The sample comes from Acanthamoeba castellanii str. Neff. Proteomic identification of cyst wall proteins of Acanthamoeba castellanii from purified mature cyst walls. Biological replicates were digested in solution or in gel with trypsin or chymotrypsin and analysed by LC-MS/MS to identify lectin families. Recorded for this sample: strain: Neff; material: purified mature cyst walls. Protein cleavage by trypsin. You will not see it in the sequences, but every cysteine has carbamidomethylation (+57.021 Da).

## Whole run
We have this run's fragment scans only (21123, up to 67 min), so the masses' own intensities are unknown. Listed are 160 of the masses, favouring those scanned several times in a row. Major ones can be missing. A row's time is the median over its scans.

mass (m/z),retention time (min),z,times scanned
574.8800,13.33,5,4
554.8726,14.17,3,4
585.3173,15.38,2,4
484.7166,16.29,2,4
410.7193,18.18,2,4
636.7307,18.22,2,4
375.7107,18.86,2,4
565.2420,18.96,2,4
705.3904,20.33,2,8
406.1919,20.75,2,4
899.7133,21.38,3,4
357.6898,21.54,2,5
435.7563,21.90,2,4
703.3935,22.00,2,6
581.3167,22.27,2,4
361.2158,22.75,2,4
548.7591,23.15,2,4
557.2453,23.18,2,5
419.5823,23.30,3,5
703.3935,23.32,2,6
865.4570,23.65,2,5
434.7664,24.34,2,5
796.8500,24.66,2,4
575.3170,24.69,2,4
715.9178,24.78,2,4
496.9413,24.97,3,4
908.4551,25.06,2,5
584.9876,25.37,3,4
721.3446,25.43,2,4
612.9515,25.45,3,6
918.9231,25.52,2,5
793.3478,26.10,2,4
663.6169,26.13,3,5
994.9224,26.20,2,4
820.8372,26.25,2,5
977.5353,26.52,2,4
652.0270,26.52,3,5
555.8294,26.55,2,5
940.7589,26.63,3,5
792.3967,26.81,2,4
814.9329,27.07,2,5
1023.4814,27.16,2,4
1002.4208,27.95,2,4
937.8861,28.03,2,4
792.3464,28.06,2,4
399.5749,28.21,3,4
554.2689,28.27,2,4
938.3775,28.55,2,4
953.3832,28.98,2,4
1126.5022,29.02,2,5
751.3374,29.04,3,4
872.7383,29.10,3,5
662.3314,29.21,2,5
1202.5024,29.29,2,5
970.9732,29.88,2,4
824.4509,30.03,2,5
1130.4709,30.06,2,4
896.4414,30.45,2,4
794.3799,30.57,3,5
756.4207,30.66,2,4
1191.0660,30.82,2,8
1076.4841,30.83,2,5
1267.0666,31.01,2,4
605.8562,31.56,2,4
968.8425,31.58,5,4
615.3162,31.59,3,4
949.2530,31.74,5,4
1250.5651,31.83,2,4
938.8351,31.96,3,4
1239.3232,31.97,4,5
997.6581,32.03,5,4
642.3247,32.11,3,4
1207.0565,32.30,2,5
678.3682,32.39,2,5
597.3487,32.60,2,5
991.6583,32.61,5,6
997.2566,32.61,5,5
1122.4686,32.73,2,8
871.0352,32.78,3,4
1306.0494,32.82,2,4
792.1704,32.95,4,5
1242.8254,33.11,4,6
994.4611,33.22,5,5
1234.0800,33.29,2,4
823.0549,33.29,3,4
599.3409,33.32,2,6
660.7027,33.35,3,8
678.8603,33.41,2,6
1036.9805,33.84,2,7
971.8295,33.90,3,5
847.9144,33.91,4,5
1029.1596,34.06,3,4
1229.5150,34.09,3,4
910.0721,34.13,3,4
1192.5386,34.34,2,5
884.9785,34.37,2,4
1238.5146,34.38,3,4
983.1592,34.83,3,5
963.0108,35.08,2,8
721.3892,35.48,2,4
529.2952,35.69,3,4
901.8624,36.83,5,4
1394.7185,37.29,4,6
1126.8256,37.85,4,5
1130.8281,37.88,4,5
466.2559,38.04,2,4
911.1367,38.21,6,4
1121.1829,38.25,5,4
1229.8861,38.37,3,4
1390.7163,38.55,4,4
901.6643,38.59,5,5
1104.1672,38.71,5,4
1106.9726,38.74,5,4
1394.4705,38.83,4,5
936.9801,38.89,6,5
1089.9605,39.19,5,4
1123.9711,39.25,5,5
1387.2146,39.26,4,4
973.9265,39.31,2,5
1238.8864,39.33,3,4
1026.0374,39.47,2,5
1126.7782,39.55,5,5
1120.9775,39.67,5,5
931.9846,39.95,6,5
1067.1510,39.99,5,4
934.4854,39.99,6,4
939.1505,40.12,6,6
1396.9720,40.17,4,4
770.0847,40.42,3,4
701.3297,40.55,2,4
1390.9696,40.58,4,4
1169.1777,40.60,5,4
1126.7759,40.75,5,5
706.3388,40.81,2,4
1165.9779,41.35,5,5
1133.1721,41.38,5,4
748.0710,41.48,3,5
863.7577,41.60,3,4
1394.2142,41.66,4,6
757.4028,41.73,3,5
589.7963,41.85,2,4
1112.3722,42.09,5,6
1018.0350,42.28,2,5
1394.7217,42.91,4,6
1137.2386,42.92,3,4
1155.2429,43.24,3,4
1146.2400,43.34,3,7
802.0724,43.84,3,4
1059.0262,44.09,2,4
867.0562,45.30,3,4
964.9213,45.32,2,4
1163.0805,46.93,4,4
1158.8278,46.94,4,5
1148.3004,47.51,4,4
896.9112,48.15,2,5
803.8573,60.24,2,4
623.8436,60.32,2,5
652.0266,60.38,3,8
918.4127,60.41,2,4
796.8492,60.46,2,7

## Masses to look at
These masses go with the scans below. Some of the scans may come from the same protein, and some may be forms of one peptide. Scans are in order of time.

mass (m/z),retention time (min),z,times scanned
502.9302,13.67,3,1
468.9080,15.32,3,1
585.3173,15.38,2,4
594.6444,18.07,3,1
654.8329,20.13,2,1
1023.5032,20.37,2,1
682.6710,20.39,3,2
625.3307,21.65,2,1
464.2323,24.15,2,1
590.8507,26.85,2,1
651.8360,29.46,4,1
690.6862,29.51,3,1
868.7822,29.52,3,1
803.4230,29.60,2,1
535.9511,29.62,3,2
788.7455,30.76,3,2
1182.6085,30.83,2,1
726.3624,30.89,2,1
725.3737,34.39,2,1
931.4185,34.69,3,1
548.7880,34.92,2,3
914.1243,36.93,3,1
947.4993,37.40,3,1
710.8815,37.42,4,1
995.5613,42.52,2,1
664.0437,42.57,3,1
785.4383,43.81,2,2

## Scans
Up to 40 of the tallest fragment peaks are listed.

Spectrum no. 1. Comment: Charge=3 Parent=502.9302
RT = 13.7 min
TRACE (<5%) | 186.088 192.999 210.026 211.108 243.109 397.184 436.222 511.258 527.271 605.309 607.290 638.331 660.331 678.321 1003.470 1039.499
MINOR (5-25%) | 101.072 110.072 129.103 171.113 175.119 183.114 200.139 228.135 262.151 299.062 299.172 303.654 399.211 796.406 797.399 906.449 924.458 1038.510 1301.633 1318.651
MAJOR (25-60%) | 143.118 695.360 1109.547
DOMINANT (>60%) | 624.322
Marked peaks:
mz,ion
624.322,y5
143.118,a2
695.360,y6
1109.547,y10
796.406,y7
171.113,b2
101.072,immonium Q
1038.510,y9
299.172,b3
110.072,immonium H
200.139,VQ-CO internal
399.211,y3
924.458,y8
906.449,y8-H2O
228.135,VQ internal
175.119,y1
262.151,y2
243.109,NQ internal
186.088,AN internal
607.290,y5-NH3
660.331,y12-NH3++
527.271,y4
Proposed sequence: AVQVANQTAPQHSR, 0.99
From: NADbinding domain 4 domain containing protein (ACA1_115880, L8H4L6)

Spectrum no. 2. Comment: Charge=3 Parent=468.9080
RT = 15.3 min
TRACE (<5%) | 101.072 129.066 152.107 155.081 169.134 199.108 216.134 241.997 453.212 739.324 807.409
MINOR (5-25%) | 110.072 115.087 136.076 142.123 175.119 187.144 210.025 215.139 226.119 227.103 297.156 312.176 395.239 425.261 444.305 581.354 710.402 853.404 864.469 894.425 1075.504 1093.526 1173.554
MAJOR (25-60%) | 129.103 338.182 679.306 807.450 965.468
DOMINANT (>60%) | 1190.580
Marked peaks:
mz,ion
1190.580,y10
679.306,y5
338.182,y2
965.468,y8
1093.526,y9
187.144,a2
175.119,y1
894.425,y7
1173.554,y10-NH3
215.139,b2
136.076,immonium Y
297.156,PQA internal
227.103,PE internal
199.108,TP internal
101.072,immonium Q
453.212,y3
216.134,SK internal
807.409,y6
Proposed sequence: LTPQASKPEDYR, 0.99
From: CBS domain containing protein (ACA1_092390, L8GIP6)
Looks chimeric with: AGPEGVLHR (2+), giving b2 129.066, b3 226.119, y2 312.176, y3 425.261, y5 581.354, y7 807.450, y8 864.469

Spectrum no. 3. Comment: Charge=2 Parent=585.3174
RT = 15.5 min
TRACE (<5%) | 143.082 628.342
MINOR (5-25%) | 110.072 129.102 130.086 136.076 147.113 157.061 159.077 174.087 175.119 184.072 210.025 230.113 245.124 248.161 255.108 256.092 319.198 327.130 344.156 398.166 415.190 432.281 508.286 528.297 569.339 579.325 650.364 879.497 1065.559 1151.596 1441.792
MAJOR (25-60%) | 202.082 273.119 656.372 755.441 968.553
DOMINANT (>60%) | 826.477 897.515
Marked peaks:
mz,ion
897.515,y9
826.477,y8
968.553,y10
202.082,b2
755.441,y7
656.372,y6
273.119,b3
129.102,y1-H2O
174.087,a2
344.156,b4
569.339,y5
255.108,b3-H2O
110.072,immonium H
147.113,y1
248.161,y2
256.092,b3-NH3
432.281,y4
319.198,y3
528.297,y11++
245.124,a3
327.130,b4-NH3
415.190,b5
398.166,b5-NH3
230.113,SAA internal
879.497,y9-H2O
130.086,y1-NH3
184.072,b2-H2O
159.077,SA internal
143.082,AA internal
Proposed sequence: NSAAAVSHLATK, 0.99
From: NADbinding domain 4 domain containing protein (ACA1_115880, L8H4L6)

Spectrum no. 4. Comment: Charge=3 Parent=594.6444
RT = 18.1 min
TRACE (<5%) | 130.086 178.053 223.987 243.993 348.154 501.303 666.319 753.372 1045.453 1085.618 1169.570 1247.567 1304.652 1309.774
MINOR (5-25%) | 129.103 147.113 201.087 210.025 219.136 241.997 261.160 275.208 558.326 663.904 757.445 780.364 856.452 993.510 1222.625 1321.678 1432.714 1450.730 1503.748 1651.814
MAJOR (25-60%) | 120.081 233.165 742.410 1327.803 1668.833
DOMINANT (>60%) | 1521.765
Marked peaks:
mz,ion
1521.765,y14
233.165,a2
120.081,immonium F
1668.833,y15
742.410,y7
1222.625,y11
129.103,y1-H2O
1321.678,y12
261.160,b2
1450.730,y13
993.510,y9
856.452,y8
1503.748,y14-H2O
201.087,AE internal
147.113,y1
1432.714,y13-H2O
558.326,y5
275.208,y2
1651.814,y15-NH3
348.154,FAE internal
1304.652,y12-NH3
130.086,y1-NH3
501.303,y4
Proposed sequence: LFAEVTQHNPSGPEKK, 0.99
From: EF1 guanine nucleotide exchange domain containing protein (ACA1_224300, L8GSZ9)

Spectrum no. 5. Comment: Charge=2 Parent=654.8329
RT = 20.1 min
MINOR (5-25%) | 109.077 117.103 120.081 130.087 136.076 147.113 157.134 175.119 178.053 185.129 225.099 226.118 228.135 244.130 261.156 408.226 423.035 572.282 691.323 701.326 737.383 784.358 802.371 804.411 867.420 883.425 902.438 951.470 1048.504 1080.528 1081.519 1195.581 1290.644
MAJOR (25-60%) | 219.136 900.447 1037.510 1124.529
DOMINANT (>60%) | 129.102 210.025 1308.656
Marked peaks:
mz,ion
1308.656,prec
129.102,y1-H2O
1124.529,y9
900.447,y7
1037.510,y8
261.156,y2
1195.581,y10
147.113,y1
883.425,b8-H2O
120.081,immonium F
408.226,y3
737.383,y6
802.371,b7
784.358,b7-H2O
130.087,y1-NH3
701.326,b6
225.099,SH internal
185.129,b2
136.076,immonium Y
1048.504,b9
157.134,a2
244.130,y2-NH3
572.282,b5
Proposed sequence: LASHYETVFNK, 0.99
From: NADbinding domain 4 domain containing protein (ACA1_115880, L8H4L6)

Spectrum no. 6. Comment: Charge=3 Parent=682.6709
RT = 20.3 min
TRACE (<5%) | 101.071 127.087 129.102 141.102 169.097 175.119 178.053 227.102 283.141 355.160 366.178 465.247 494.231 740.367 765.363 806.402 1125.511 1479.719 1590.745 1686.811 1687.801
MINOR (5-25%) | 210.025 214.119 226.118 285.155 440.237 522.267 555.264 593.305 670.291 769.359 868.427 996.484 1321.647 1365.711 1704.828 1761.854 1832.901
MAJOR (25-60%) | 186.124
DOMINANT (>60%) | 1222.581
Marked peaks:
mz,ion
1222.581,y10
186.124,a2
769.359,y6
214.119,b2
1704.828,y15
670.291,y5
868.427,y7
1321.647,y11
555.264,y4
285.155,b3
226.118,PQ internal
1761.854,y16
1832.901,y17
996.484,y8
440.237,y3
1687.801,y15-NH3
355.160,PEQ internal
175.119,y1
101.071,immonium Q
740.367,y13++
1590.745,y14-NH3
1686.811,y15-H2O
283.141,GPQ internal
1479.719,y13
227.102,PE internal
Proposed sequence: NVAGPQGTVPEQVVDDQHR, 0.99
From: NADbinding domain 4 domain containing protein (ACA1_115880, L8H4L6)

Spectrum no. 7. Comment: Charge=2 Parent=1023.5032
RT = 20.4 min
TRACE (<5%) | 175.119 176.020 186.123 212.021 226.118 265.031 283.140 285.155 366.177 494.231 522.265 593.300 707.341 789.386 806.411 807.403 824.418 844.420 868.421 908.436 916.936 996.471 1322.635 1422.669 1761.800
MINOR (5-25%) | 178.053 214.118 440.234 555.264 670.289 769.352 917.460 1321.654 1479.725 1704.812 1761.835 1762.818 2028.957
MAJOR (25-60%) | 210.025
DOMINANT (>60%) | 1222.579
The same neutral mass as scan 6, at another charge and at about the same time. The peaks in common include that scan's y6, y7, y8, y10, y11, y13, y15 and y16.
Marked peaks:
mz,ion
1222.579,y10
1704.812,y15
1479.725,y13
555.264,y4
670.289,y5
1321.654,y11
440.234,y3
214.118,b2
769.352,y6
1761.835,y16
916.936,y17++
806.411,b9-H2O
226.118,PQ internal
175.119,y1
186.123,a2
824.418,b9
868.421,y7
996.471,y8
807.403,b9-NH3
908.436,y17-NH3++
844.420,y15-NH3++
285.155,b3
707.341,b8-H2O
283.140,GPQ internal
Proposed sequence: NVAGPQGTVPEQVVDDQHR, 0.99
From: NADbinding domain 4 domain containing protein (ACA1_115880, L8H4L6)

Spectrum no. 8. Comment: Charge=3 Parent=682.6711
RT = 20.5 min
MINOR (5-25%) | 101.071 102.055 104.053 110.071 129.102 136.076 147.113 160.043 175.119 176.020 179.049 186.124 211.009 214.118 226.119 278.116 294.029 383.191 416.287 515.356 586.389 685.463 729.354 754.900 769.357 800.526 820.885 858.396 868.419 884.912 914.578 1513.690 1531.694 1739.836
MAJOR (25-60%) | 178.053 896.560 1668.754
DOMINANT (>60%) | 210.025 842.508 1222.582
Same neutral mass as scan 7, in a different charge state and at about the same time. The peaks in common include that scan's b2, y1, y6, y7 and y10.
Marked peaks:
mz,ion
1222.582,y10
186.124,a2
214.118,b2
110.071,immonium H
769.357,y6
175.119,y1
102.055,immonium E
101.071,immonium Q
868.419,y7
Proposed sequence: NVAGPQGTVPEQVVDDQHR, 0.90
From: NADbinding domain 4 domain containing protein (ACA1_115880, L8H4L6)

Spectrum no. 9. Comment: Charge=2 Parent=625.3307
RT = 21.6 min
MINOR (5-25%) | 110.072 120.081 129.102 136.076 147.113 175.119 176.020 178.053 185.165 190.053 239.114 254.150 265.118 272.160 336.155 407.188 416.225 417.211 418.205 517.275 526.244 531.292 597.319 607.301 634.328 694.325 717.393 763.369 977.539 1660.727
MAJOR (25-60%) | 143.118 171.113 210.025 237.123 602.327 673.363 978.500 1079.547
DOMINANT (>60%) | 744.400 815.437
Marked peaks:
mz,ion
815.437,y8
744.400,y7
673.363,y6
1079.547,y10
978.500,y9
602.327,y5
143.118,a2
237.123,TY-CO internal
171.113,b2
136.076,immonium Y
175.119,y1
272.160,b3
531.292,y4
254.150,b3-H2O
265.118,TY internal
336.155,TYA internal
418.205,y3
417.211,b4-H2O
Proposed sequence: AVTYAAAALNER, 0.99
From: NADbinding domain 4 domain containing protein (ACA1_115880, L8H4L6)

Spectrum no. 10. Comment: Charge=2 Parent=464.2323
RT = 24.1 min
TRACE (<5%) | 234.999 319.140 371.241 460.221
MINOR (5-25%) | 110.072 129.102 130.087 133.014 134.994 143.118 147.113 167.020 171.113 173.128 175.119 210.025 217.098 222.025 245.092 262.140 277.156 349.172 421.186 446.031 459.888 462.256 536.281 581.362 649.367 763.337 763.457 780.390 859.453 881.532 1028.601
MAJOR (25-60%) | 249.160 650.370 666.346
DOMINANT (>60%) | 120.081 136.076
Marked peaks:
mz,ion
120.081,immonium F
666.346,y6
349.172,y3
780.390,y7
129.102,y1-H2O
462.256,y4
147.113,y1
763.337,b7-H2O
130.087,y1-NH3
262.140,y2
245.092,b2-NH3
319.140,b3
Proposed sequence: FNGFLSDK, 0.99
From: EF1 guanine nucleotide exchange domain containing protein (ACA1_224300, L8GSZ9)

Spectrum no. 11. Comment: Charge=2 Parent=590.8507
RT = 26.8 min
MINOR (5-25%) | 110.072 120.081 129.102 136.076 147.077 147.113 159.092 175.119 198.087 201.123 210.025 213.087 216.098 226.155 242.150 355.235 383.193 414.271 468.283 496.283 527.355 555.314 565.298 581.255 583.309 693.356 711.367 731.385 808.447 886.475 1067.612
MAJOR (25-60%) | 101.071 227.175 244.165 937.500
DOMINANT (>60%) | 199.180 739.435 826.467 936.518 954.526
Marked peaks:
mz,ion
739.435,y7
826.467,y8
199.180,a2
954.526,y9
936.518,y9-H2O
937.500,y9-NH3
244.165,y2
101.071,immonium Q
227.175,b2
527.355,y5
129.102,y1-H2O
242.150,LQ internal
414.271,y4
216.098,QS internal
1067.612,y10
147.113,y1
355.235,b3
198.087,QS-H2O internal
226.155,y2-H2O
213.087,PD internal
383.193,PDLG internal
Proposed sequence: ILQSPDLGLPK, 0.99
From: NADbinding domain 4 domain containing protein (ACA1_115880, L8H4L6)

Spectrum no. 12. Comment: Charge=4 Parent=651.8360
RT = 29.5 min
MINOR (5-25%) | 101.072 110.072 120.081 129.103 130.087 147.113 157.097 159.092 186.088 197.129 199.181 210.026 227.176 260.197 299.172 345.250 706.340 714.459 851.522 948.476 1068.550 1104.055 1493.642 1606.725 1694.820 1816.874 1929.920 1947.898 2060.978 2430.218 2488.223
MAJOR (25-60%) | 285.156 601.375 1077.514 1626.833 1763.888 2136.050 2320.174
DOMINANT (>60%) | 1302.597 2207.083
Marked peaks:
mz,ion
2207.083,y20
1763.888,y15
2136.050,y19
601.375,y5
285.156,b3
2320.174,y21
1626.833,y14
101.072,immonium Q
186.088,GQ internal
110.072,immonium H
147.113,y1
2430.218,y22-H2O
129.103,a2
851.522,y7
2488.223,y23-NH3
157.097,b2
714.459,y6
130.087,y1-NH3
260.197,y2
159.092,immonium W
1104.055,y20++
299.172,GQI internal
Proposed sequence: VGQIAGDSIHGTWNTSEHLPLMIK, 0.90
From: NADbinding domain 4 domain containing protein (ACA1_115880, L8H4L6)

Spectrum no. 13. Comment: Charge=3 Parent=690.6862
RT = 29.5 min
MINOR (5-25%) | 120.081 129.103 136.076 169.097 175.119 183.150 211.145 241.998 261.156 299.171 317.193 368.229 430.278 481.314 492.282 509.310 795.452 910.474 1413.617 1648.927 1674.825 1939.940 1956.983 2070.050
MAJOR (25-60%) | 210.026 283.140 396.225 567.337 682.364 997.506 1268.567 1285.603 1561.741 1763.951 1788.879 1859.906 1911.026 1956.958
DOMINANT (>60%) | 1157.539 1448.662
Marked peaks:
mz,ion
1448.662,y12
1157.539,y10
1561.741,y13
1956.958,y17
1268.567,y11-NH3
997.506,y9
567.337,y5
1285.603,y11
396.225,b4
682.364,y6
1788.879,y15
1859.906,y16
283.140,PAN internal
136.076,immonium Y
795.452,y7
910.474,y8
2070.050,prec
509.310,b5
1939.940,y17-NH3
175.119,y1
1674.825,y14
317.193,y3
430.278,y4
183.150,a2
211.145,b2
169.097,PA internal
481.314,a5
368.229,a4
299.171,ANL internal
492.282,b5-NH3
Proposed sequence: LPANLLYQCSDIDHLAAR, 0.99
From: NADbinding domain 4 domain containing protein (ACA1_115880, L8H4L6)

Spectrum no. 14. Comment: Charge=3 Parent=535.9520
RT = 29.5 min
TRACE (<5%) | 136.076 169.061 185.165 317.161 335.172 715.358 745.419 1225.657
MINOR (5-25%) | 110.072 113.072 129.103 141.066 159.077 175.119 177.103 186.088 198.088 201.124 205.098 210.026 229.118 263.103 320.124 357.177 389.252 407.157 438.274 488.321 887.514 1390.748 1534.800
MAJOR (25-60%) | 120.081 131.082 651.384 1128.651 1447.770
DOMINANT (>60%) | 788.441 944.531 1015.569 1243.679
Marked peaks:
mz,ion
1015.569,y9
788.441,y6
944.531,y8
1243.679,y11
1128.651,y10
120.081,immonium F
651.384,y5
1447.770,y13
131.082,a2
159.077,b2
320.124,GFD internal
1390.748,y12
177.103,GF-CO internal
488.321,y4
110.072,immonium H
887.514,y7
198.088,b3-H2O
175.119,y1
389.252,y3
205.098,GF internal
201.124,VT internal
1534.800,y14
141.066,b2-H2O
263.103,FD internal
407.157,SGFD internal
229.118,DL internal
357.177,DLAG internal
136.076,immonium Y
Proposed sequence: ASGFDLAGVHYVTLR, 0.99
From: Profilin (ACA1_396950, L8HBF6)

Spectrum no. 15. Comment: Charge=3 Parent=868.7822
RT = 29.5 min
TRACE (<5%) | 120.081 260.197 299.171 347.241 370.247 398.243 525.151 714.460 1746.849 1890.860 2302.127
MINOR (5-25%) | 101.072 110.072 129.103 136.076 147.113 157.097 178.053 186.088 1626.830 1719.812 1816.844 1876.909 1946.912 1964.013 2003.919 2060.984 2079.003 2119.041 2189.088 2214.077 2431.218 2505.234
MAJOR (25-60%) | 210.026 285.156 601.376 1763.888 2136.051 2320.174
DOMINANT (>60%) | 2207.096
The same neutral mass as scan 12, in a different charge state and at about the same time. The peaks in common include scan 12's y2, y5, y6, y14, y15, y19, y20 and y21.
Marked peaks:
mz,ion
2207.096,y20
2136.051,y19
285.156,b3
2320.174,y21
1763.888,y15
601.376,y5
101.072,immonium Q
2431.218,y22-NH3
1964.013,y17
1626.830,y14
2189.088,y20-H2O
2505.234,y23
147.113,y1
2079.003,y18
186.088,GQ internal
2214.077,b21
129.103,a2
2119.041,y19-NH3
110.072,immonium H
157.097,b2
398.243,b4
1746.849,y15-NH3
1890.860,b18
299.171,GQI internal
260.197,y2
370.247,a4
714.460,y6
Proposed sequence: VGQIAGDSIHGTWNTSEHLPLMIK, 0.99
From: NADbinding domain 4 domain containing protein (ACA1_115880, L8H4L6)

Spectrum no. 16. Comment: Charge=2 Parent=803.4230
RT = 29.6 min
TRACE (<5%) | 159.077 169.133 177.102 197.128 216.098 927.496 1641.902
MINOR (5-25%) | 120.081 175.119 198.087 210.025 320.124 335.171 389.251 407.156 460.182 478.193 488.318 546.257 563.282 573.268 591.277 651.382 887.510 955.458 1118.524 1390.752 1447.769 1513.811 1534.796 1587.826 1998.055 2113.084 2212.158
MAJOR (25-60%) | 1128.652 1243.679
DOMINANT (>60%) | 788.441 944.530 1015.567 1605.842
The same neutral mass as scan 14, in a different charge state and at about the same time. The peaks in common include scan 14's y7, y8, y9, y10, y11, y12, y13 and y14.
Marked peaks:
mz,ion
944.530,y8
1015.567,y9
1605.842,prec
788.441,y6
1243.679,y11
1128.652,y10
651.382,y5
1447.769,y13
887.510,y7
120.081,immonium F
478.193,b5
175.119,y1
407.156,SGFD internal
389.251,y3
320.124,GFD internal
488.318,y4
198.087,b3-H2O
460.182,b5-H2O
1534.796,y14
1390.752,y12
955.458,b10
573.268,b6-H2O
591.277,b6
1118.524,b11
563.282,a6
216.098,b3
927.496,y8-NH3
159.077,b2
Proposed sequence: ASGFDLAGVHYVTLR, 0.99
From: Profilin (ACA1_396950, L8HBF6)

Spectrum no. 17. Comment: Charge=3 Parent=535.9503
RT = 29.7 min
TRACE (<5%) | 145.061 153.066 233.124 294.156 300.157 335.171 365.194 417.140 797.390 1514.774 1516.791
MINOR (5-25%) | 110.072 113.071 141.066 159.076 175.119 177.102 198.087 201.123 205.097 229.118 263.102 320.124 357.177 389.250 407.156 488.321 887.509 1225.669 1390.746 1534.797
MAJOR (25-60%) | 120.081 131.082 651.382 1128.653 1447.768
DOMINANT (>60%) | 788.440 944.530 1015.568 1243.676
Same neutral mass as scan 16, at another charge and at about the same time. Recurring here: that scan's y7, y8, y9, y10, y11, y12, y13 and y14.
Marked peaks:
mz,ion
1015.568,y9
788.440,y6
944.530,y8
1243.676,y11
1128.653,y10
651.382,y5
120.081,immonium F
1447.768,y13
131.082,a2
159.076,b2
320.124,GFD internal
1390.746,y12
177.102,GF-CO internal
887.509,y7
488.321,y4
198.087,b3-H2O
1534.797,y14
175.119,y1
201.123,VT internal
389.250,y3
110.072,immonium H
205.097,GF internal
141.066,b2-H2O
229.118,DL internal
263.102,FD internal
1225.669,y11-H2O
407.156,SGFD internal
357.177,DLAG internal
145.061,SG internal
1516.791,y14-H2O
365.194,AGVH internal
300.157,DLA internal
294.156,GVH internal
Proposed sequence: ASGFDLAGVHYVTLR, 0.99
From: Profilin (ACA1_396950, L8HBF6)

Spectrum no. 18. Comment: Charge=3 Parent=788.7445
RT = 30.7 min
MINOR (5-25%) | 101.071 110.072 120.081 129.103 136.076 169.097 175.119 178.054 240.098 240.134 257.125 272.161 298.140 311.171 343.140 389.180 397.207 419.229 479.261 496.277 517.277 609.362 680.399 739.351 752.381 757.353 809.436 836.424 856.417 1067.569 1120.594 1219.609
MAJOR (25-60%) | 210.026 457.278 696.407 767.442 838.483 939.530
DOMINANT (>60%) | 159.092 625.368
Marked peaks:
mz,ion
625.368,y7
159.092,immonium W
767.442,y9
457.278,y5
939.530,y11
696.407,y8
838.483,y10
397.207,PAEV internal
343.140,b3-H2O
298.140,PAE internal
129.103,y1-H2O
496.277,PAEVV internal
609.362,PAEVVL internal
101.071,immonium Q
479.261,PAPAAA internal
169.097,PA internal
257.125,QQ internal
757.353,b7
311.171,AAAP internal
739.351,b7-H2O
856.417,b8
240.134,AAP internal
272.161,y3-NH3
Proposed sequence: SSWPAEVVLAEQQTAAAPAPAAAK, 0.90
From: EF1 guanine nucleotide exchange domain containing protein (ACA1_224300, L8GSZ9)

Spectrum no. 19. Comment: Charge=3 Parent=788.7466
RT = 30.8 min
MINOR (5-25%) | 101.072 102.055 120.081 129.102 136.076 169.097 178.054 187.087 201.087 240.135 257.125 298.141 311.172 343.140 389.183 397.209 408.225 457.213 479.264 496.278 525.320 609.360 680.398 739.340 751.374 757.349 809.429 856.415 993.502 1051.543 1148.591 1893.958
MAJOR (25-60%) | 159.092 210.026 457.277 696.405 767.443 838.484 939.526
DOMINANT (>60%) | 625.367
The same precursor as scan 18 and at about the same time. Recurring here: that scan's b7, b8, y5, y7, y8, y9, y10 and y11.
Marked peaks:
mz,ion
625.367,y7
159.092,immonium W
767.443,y9
696.405,y8
457.277,y5
939.526,y11
838.484,y10
343.140,b3-H2O
298.141,PAE internal
397.209,PAEV internal
496.278,PAEVV internal
609.360,PAEVVL internal
129.102,y1-H2O
169.097,PA internal
757.349,b7
101.072,immonium Q
257.125,QQ internal
311.172,AAAP internal
408.225,PAPAA internal
201.087,AE internal
856.415,b8
240.135,AAP internal
479.264,PAPAAA internal
739.340,b7-H2O
102.055,immonium E
Proposed sequence: SSWPAEVVLAEQQTAAAPAPAAAK, 0.90
From: EF1 guanine nucleotide exchange domain containing protein (ACA1_224300, L8GSZ9)

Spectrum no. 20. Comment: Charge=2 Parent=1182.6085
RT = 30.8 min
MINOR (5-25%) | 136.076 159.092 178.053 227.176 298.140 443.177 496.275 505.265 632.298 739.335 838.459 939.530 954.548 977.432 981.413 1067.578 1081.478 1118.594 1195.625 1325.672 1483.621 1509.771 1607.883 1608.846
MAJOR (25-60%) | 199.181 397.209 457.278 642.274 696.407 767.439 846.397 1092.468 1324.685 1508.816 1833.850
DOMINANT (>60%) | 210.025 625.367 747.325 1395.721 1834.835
Same neutral mass as scan 18, in a different charge state and at about the same time. Recurring here: scan 18's y5, y7, y8, y9 and y11.
Marked peaks:
mz,ion
625.367,y7
1395.721,y15
457.278,y5
696.407,y8
1508.816,y16
1324.685,y14
767.439,y9
397.209,PAEV internal
1607.883,y17
298.140,PAE internal
939.530,y11
496.275,PAEVV internal
159.092,immonium W
1195.625,y13
1067.578,y12
739.335,b7-H2O
Proposed sequence: SSWPAEVVLAEQQTAAAPAPAAAK, 0.90
From: EF1 guanine nucleotide exchange domain containing protein (ACA1_224300, L8GSZ9)

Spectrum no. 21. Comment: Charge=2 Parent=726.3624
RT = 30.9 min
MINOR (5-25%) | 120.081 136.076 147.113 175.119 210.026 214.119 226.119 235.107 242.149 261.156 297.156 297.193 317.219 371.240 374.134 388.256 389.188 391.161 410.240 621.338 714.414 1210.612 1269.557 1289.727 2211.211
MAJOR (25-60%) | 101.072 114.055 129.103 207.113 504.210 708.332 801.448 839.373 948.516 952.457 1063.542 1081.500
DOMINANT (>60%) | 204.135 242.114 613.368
Marked peaks:
mz,ion
242.114,b2
204.135,y2
613.368,y6
101.072,immonium Q
114.055,b1
801.448,y8
1063.542,y10
504.210,b4
948.516,y9
129.103,y1-H2O
207.113,FS-CO internal
120.081,immonium F
391.161,QFD internal
714.414,y7
297.156,PQA internal
1210.612,y11
242.149,AIG internal
410.240,PQAI internal
226.119,PQ internal
388.256,y4
317.219,y3
214.119,a2
147.113,y1
235.107,FS internal
Proposed sequence: [Acetyl]-AQFDFSTPQAIGK, 0.99
From: EF1 guanine nucleotide exchange domain containing protein (ACA1_224300, L8GSZ9)

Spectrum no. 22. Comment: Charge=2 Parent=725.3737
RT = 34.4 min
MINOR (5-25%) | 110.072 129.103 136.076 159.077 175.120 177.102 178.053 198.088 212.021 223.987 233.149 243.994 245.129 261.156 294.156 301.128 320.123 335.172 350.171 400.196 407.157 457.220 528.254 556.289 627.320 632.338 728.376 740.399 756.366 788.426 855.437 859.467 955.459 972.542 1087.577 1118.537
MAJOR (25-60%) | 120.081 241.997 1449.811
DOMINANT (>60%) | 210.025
Against scan 17, the neutral mass is about 156.10 Da lighter. Shared peaks include that scan's b2. Moved by the same mass: that scan's y3 to 233.149 (y2 here), y6 to 632.338 (y5 here), y8 to 788.426 (y7 here), y9 to 859.467 (y8 here), y10 to 972.542 (y9 here).
Marked peaks:
mz,ion
120.081,immonium F
136.076,immonium Y
233.149,y2
198.088,b3-H2O
859.467,y8
632.338,y5
110.072,immonium H
1087.577,y10
955.459,b10
1118.537,b11
159.077,b2
320.123,GFD internal
972.542,y9
294.156,GVH internal
788.426,y7
457.220,GVHY internal
407.157,SGFD internal
400.196,VHY internal
Proposed sequence: ASGFDLAGVHYVTL, 0.99
From: Profilin (ACA1_396950, L8HBF6)

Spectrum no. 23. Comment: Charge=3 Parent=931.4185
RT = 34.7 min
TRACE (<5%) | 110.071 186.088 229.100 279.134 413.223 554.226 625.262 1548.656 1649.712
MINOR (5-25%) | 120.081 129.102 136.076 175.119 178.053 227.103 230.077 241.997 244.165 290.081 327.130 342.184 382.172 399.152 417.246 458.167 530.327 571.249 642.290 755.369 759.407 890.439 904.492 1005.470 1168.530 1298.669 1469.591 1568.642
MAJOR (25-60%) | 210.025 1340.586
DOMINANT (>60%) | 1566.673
Marked peaks:
mz,ion
1566.673,y13
1340.586,y11
890.439,y7
1168.530,y9
642.290,b6
1005.470,y8
136.076,immonium Y
759.407,y6
571.249,b5
175.119,y1
327.130,b3
417.246,y3
458.167,b4
230.077,b2
530.327,y4
227.103,PE internal
755.369,b7
399.152,PEGD internal
342.184,PML internal
229.100,PM internal
554.226,b5-NH3
1548.656,y13-H2O
186.088,GQ internal
625.262,b6-NH3
413.223,PMLA internal
1649.712,y14-H2O
Proposed sequence: DNPMLALGQANTPEGDYDMNDILER, 0.99
From: NADbinding domain 4 domain containing protein (ACA1_115880, L8H4L6)

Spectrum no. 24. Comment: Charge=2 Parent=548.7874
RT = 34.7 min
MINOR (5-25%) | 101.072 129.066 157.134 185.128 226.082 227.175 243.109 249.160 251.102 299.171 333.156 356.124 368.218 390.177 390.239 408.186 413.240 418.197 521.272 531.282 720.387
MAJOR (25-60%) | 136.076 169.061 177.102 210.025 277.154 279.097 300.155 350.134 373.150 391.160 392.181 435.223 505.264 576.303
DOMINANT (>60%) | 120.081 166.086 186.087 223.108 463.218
Marked peaks:
mz,ion
166.086,y1
186.087,GQ internal
120.081,immonium F
223.108,y2
463.218,b4
576.303,b5
300.155,b3
392.181,DYL internal
435.223,a4
350.134,ADY internal
277.154,YL internal
391.160,y4-NH3
136.076,immonium Y
279.097,DY internal
505.264,DYLI internal
157.134,a2
185.128,b2
390.177,y4-H2O
243.109,GQG internal
227.175,LI internal
249.160,YL-CO internal
299.171,IGQ internal
390.239,YLI internal
521.272,y5
101.072,immonium Q
333.156,y3-H2O
408.186,y4
251.102,DY-CO internal
Proposed sequence: LADYLIGQGF, 0.99
From: Profilin (ACA1_396950, L8HBF6)

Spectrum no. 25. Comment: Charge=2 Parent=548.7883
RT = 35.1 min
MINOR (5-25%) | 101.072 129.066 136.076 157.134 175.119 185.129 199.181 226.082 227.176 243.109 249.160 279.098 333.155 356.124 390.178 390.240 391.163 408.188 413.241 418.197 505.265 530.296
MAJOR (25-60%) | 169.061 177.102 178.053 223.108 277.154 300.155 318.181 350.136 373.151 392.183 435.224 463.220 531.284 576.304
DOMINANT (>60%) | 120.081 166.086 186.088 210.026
Same precursor as scan 24 and at about the same time. Recurring here: that scan's b2, b3, b4, b5, y1, y2 and y4.
Marked peaks:
mz,ion
166.086,y1
120.081,immonium F
223.108,y2
463.220,b4
576.304,b5
300.155,b3
392.183,DYL internal
435.224,a4
350.136,ADY internal
391.163,y4-NH3
136.076,immonium Y
157.134,a2
185.129,b2
243.109,GQG internal
390.240,YLI internal
101.072,immonium Q
390.178,y4-H2O
505.265,DYLI internal
333.155,y3-H2O
408.188,y4
Proposed sequence: LADYLIGQGF, 0.99
From: Profilin (ACA1_396950, L8HBF6)

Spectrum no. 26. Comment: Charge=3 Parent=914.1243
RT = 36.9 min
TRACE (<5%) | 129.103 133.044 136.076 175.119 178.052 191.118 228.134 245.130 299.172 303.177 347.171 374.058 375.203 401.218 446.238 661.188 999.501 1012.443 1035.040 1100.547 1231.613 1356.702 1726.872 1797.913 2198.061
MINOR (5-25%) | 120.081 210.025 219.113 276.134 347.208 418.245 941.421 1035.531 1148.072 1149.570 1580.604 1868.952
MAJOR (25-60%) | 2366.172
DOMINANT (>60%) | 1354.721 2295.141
Marked peaks:
mz,ion
1354.721,y11
2295.141,y21
2366.172,y22
1868.952,y17
347.208,a4
276.134,b3
219.113,b2
120.081,immonium F
418.245,a5
1148.072,y21++
375.203,b4
1726.872,y15
2198.061,y20
1797.913,y16
228.134,AGV internal
1035.040,y19++
299.172,AGVA internal
999.501,y18++
446.238,b5
191.118,a2
175.119,y1
303.177,y2
Proposed sequence: FAGVAPEAEAAGLSDPRDIAAWLEQR, 0.99
From: NADbinding domain 4 domain containing protein (ACA1_115880, L8H4L6)

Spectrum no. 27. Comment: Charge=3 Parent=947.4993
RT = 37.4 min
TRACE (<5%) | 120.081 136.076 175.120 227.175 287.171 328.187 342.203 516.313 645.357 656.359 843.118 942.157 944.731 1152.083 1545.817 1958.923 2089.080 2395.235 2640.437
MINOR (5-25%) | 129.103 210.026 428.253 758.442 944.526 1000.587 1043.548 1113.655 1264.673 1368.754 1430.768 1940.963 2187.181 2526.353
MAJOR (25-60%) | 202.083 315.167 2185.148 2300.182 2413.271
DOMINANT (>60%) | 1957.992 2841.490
Marked peaks:
mz,ion
1957.992,y16
2413.271,y20
202.083,b2
2300.182,y19
315.167,b3
2185.148,y18
1043.548,y17++
2526.353,y21
1000.587,y8
428.253,b4
758.442,y6
1113.655,y9
1940.963,y16-NH3
175.120,y1
287.171,a3
342.203,ILD internal
2395.235,y20-H2O
227.175,II internal
645.357,y5
1545.817,y13
328.187,LDV internal
516.313,y4
656.359,b6
Proposed sequence: SNIILDVKPWEDTTDLNKLEELVR, 0.90
From: EF1 guanine nucleotide exchange domain containing protein (ACA1_224300, L8GSZ9)

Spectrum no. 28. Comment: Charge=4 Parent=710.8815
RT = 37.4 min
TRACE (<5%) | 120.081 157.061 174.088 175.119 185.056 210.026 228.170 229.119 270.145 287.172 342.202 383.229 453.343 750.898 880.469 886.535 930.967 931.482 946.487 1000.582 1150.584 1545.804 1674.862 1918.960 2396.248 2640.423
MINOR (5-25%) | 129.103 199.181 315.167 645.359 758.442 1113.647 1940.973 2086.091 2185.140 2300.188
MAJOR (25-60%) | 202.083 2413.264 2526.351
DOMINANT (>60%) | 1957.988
Same neutral mass as scan 27, in a different charge state and at about the same time. Shared peaks include that scan's y8, y9, y13, y16, y18, y19, y20 and y21.
Marked peaks:
mz,ion
1957.988,y16
2526.351,y21
2413.264,y20
202.083,b2
2086.091,y17
315.167,b3
2300.188,y19
758.442,y6
2185.140,y18
1940.973,y16-NH3
1113.647,y9
645.359,y5
342.202,ILD internal
1674.862,y14
1545.804,y13
175.119,y1
228.170,VK internal
287.172,a3
886.535,y7
185.056,b2-NH3
1000.582,y8
1150.584,y19++
930.967,y15++
880.469,y22+++
174.088,a2
2396.248,y20-NH3
229.119,LD internal
Proposed sequence: SNIILDVKPWEDTTDLNKLEELVR, 0.99
From: EF1 guanine nucleotide exchange domain containing protein (ACA1_224300, L8GSZ9)

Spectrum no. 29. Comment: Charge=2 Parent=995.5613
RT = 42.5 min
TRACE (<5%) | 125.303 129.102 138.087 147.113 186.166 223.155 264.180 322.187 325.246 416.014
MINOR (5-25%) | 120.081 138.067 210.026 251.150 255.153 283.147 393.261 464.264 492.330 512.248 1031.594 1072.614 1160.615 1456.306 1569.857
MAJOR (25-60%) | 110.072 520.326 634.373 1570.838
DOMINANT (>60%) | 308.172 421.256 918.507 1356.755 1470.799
Marked peaks:
mz,ion
1356.755,y11
308.172,b3
1470.799,y12
421.256,b4
918.507,y7
520.326,b5
634.373,b6
110.072,immonium H
120.081,immonium F
1569.857,y13
1031.594,y8
1072.614,b10
512.248,PWLD internal
251.150,HL internal
464.264,HLVN internal
492.330,a5
393.261,a4
147.113,y1
129.102,y1-H2O
322.187,AHL internal
223.155,HL-CO internal
Proposed sequence: VAHLVNPVELPWLDFLK, 0.99
From: NADbinding domain 4 domain containing protein (ACA1_115880, L8H4L6)

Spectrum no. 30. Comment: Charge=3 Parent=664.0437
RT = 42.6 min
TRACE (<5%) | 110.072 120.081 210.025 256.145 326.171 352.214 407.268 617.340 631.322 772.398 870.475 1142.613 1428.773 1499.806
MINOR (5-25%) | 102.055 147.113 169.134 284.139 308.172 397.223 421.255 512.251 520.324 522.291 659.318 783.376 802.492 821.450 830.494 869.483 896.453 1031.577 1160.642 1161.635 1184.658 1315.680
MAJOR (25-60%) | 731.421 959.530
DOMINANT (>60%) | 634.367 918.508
Same neutral mass as scan 29, in a different charge state and at about the same time. Shared peaks include that scan's b3, b4, b5, b6, y1 and y7.
Marked peaks:
mz,ion
918.508,y7
634.367,b6
731.421,b7
959.530,b9
1160.642,y9
802.492,a8
512.251,PWLD internal
520.324,b5
821.450,y6
830.494,b8
421.255,b4
522.291,y4
284.139,PW internal
308.172,b3
659.318,PWLDF internal
102.055,immonium E
397.223,LPW internal
147.113,y1
407.268,y3
326.171,PVE internal
617.340,b6-NH3
1142.613,y9-H2O
110.072,immonium H
120.081,immonium F
772.398,PWLDFL internal
256.145,PW-CO internal
Proposed sequence: VAHLVNPVELPWLDFLK, 0.99
From: NADbinding domain 4 domain containing protein (ACA1_115880, L8H4L6)

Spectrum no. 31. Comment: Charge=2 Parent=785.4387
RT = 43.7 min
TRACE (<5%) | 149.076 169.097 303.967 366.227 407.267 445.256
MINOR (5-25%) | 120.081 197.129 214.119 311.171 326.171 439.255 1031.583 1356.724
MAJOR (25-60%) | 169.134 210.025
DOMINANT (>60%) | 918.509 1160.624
Compared with scan 30, the neutral mass is about 420.25 Da lighter. Recurring here: that scan's y3, y7 and y9. Moved by the same mass: that scan's b6 to 214.119 (b2 here), b7 to 311.171 (b3 here).
Marked peaks:
mz,ion
918.509,y7
1160.624,y9
169.134,PV-CO internal
197.129,PV internal
326.171,PVE internal
214.119,b2
120.081,immonium F
1031.583,y8
439.255,PVEL internal
311.171,b3
407.267,y3
Proposed sequence: VNPVELPWLDFLK, 0.99
From: NADbinding domain 4 domain containing protein (ACA1_115880, L8H4L6)

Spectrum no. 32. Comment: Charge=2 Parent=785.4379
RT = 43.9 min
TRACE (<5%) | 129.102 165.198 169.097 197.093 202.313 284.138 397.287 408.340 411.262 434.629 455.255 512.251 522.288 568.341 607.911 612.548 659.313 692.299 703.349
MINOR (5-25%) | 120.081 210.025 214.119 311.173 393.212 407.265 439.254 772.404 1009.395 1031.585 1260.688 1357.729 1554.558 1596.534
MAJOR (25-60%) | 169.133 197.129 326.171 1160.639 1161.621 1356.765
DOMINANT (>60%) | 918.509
Same precursor as scan 31 and at about the same time. Shared peaks include scan 31's b2, b3, y3, y7, y8 and y9.
Marked peaks:
mz,ion
918.509,y7
1356.765,y11
1160.639,y9
169.133,PV-CO internal
326.171,PVE internal
197.129,PV internal
1031.585,y8
214.119,b2
120.081,immonium F
311.173,b3
439.254,PVEL internal
772.404,PWLDFL internal
407.265,y3
393.212,b4-NH3
197.093,b2-NH3
512.251,PWLD internal
522.288,y4
129.102,y1-H2O
284.138,PW internal
Proposed sequence: VNPVELPWLDFLK, 0.99
From: NADbinding domain 4 domain containing protein (ACA1_115880, L8H4L6)

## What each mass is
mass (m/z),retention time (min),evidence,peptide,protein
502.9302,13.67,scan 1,AVQVANQTAPQHSR,NADbinding domain 4 domain containing protein (L8H4L6)
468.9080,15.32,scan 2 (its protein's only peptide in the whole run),LTPQASKPEDYR,CBS domain containing protein (L8GIP6) (rests on one peptide)
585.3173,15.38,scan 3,NSAAAVSHLATK,NADbinding domain 4 domain containing protein (L8H4L6)
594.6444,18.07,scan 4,LFAEVTQHNPSGPEKK,EF1 guanine nucleotide exchange domain containing protein (L8GSZ9)
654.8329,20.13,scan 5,LASHYETVFNK,NADbinding domain 4 domain containing protein (L8H4L6)
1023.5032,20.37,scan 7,NVAGPQGTVPEQVVDDQHR,NADbinding domain 4 domain containing protein (L8H4L6)
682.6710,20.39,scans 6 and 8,NVAGPQGTVPEQVVDDQHR,NADbinding domain 4 domain containing protein (L8H4L6)
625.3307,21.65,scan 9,AVTYAAAALNER,NADbinding domain 4 domain containing protein (L8H4L6)
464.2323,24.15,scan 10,FNGFLSDK,EF1 guanine nucleotide exchange domain containing protein (L8GSZ9)
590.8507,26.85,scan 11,ILQSPDLGLPK,NADbinding domain 4 domain containing protein (L8H4L6)
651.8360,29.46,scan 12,VGQIAGDSIHGTWNTSEHLPLMIK,NADbinding domain 4 domain containing protein (L8H4L6)
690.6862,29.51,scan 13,LPANLLYQCSDIDHLAAR,NADbinding domain 4 domain containing protein (L8H4L6)
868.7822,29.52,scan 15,VGQIAGDSIHGTWNTSEHLPLMIK,NADbinding domain 4 domain containing protein (L8H4L6)
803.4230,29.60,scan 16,ASGFDLAGVHYVTLR,Profilin (L8HBF6)
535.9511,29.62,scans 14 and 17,ASGFDLAGVHYVTLR,Profilin (L8HBF6)
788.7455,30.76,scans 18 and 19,SSWPAEVVLAEQQTAAAPAPAAAK,EF1 guanine nucleotide exchange domain containing protein (L8GSZ9)
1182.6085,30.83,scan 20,SSWPAEVVLAEQQTAAAPAPAAAK,EF1 guanine nucleotide exchange domain containing protein (L8GSZ9)
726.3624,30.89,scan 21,[Acetyl]-AQFDFSTPQAIGK,EF1 guanine nucleotide exchange domain containing protein (L8GSZ9)
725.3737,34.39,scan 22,ASGFDLAGVHYVTL,Profilin (L8HBF6)
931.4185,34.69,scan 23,DNPMLALGQANTPEGDYDMNDILER,NADbinding domain 4 domain containing protein (L8H4L6)
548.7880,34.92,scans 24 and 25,LADYLIGQGF,Profilin (L8HBF6)
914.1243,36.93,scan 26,FAGVAPEAEAAGLSDPRDIAAWLEQR,NADbinding domain 4 domain containing protein (L8H4L6)
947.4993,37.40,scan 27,SNIILDVKPWEDTTDLNKLEELVR,EF1 guanine nucleotide exchange domain containing protein (L8GSZ9)
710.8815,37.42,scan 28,SNIILDVKPWEDTTDLNKLEELVR,EF1 guanine nucleotide exchange domain containing protein (L8GSZ9)
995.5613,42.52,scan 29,VAHLVNPVELPWLDFLK,NADbinding domain 4 domain containing protein (L8H4L6)
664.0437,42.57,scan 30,VAHLVNPVELPWLDFLK,NADbinding domain 4 domain containing protein (L8H4L6)
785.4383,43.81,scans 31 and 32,VNPVELPWLDFLK,NADbinding domain 4 domain containing protein (L8H4L6)

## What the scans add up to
- Scans 1, 3, 5, 6, 7, 8, 9, 11, 12, 13, 15, 23, 26, 29, 30, 31 and 32: 12 peptides of NADbinding domain 4 domain containing protein (ACA1_115880, L8H4L6). These scans cover residues 57-67, 114-125, 282-293, 359-383, 437-450, 494-519, 575-592, 793-811, 844-867 and 916-943 of its 1036 residues.
- Scans 4, 10, 18, 19, 20, 21, 27 and 28: 5 peptides of EF1 guanine nucleotide exchange domain containing protein (ACA1_224300, L8GSZ9). These scans cover residues 2-22, 37-52, 72-95 and 147-170 of its 232 residues.
- Scans 14, 16, 17, 22, 24 and 25: 3 peptides of Profilin (ACA1_396950, L8HBF6). These scans cover residues 58-72 and 117-126 of its 126 residues.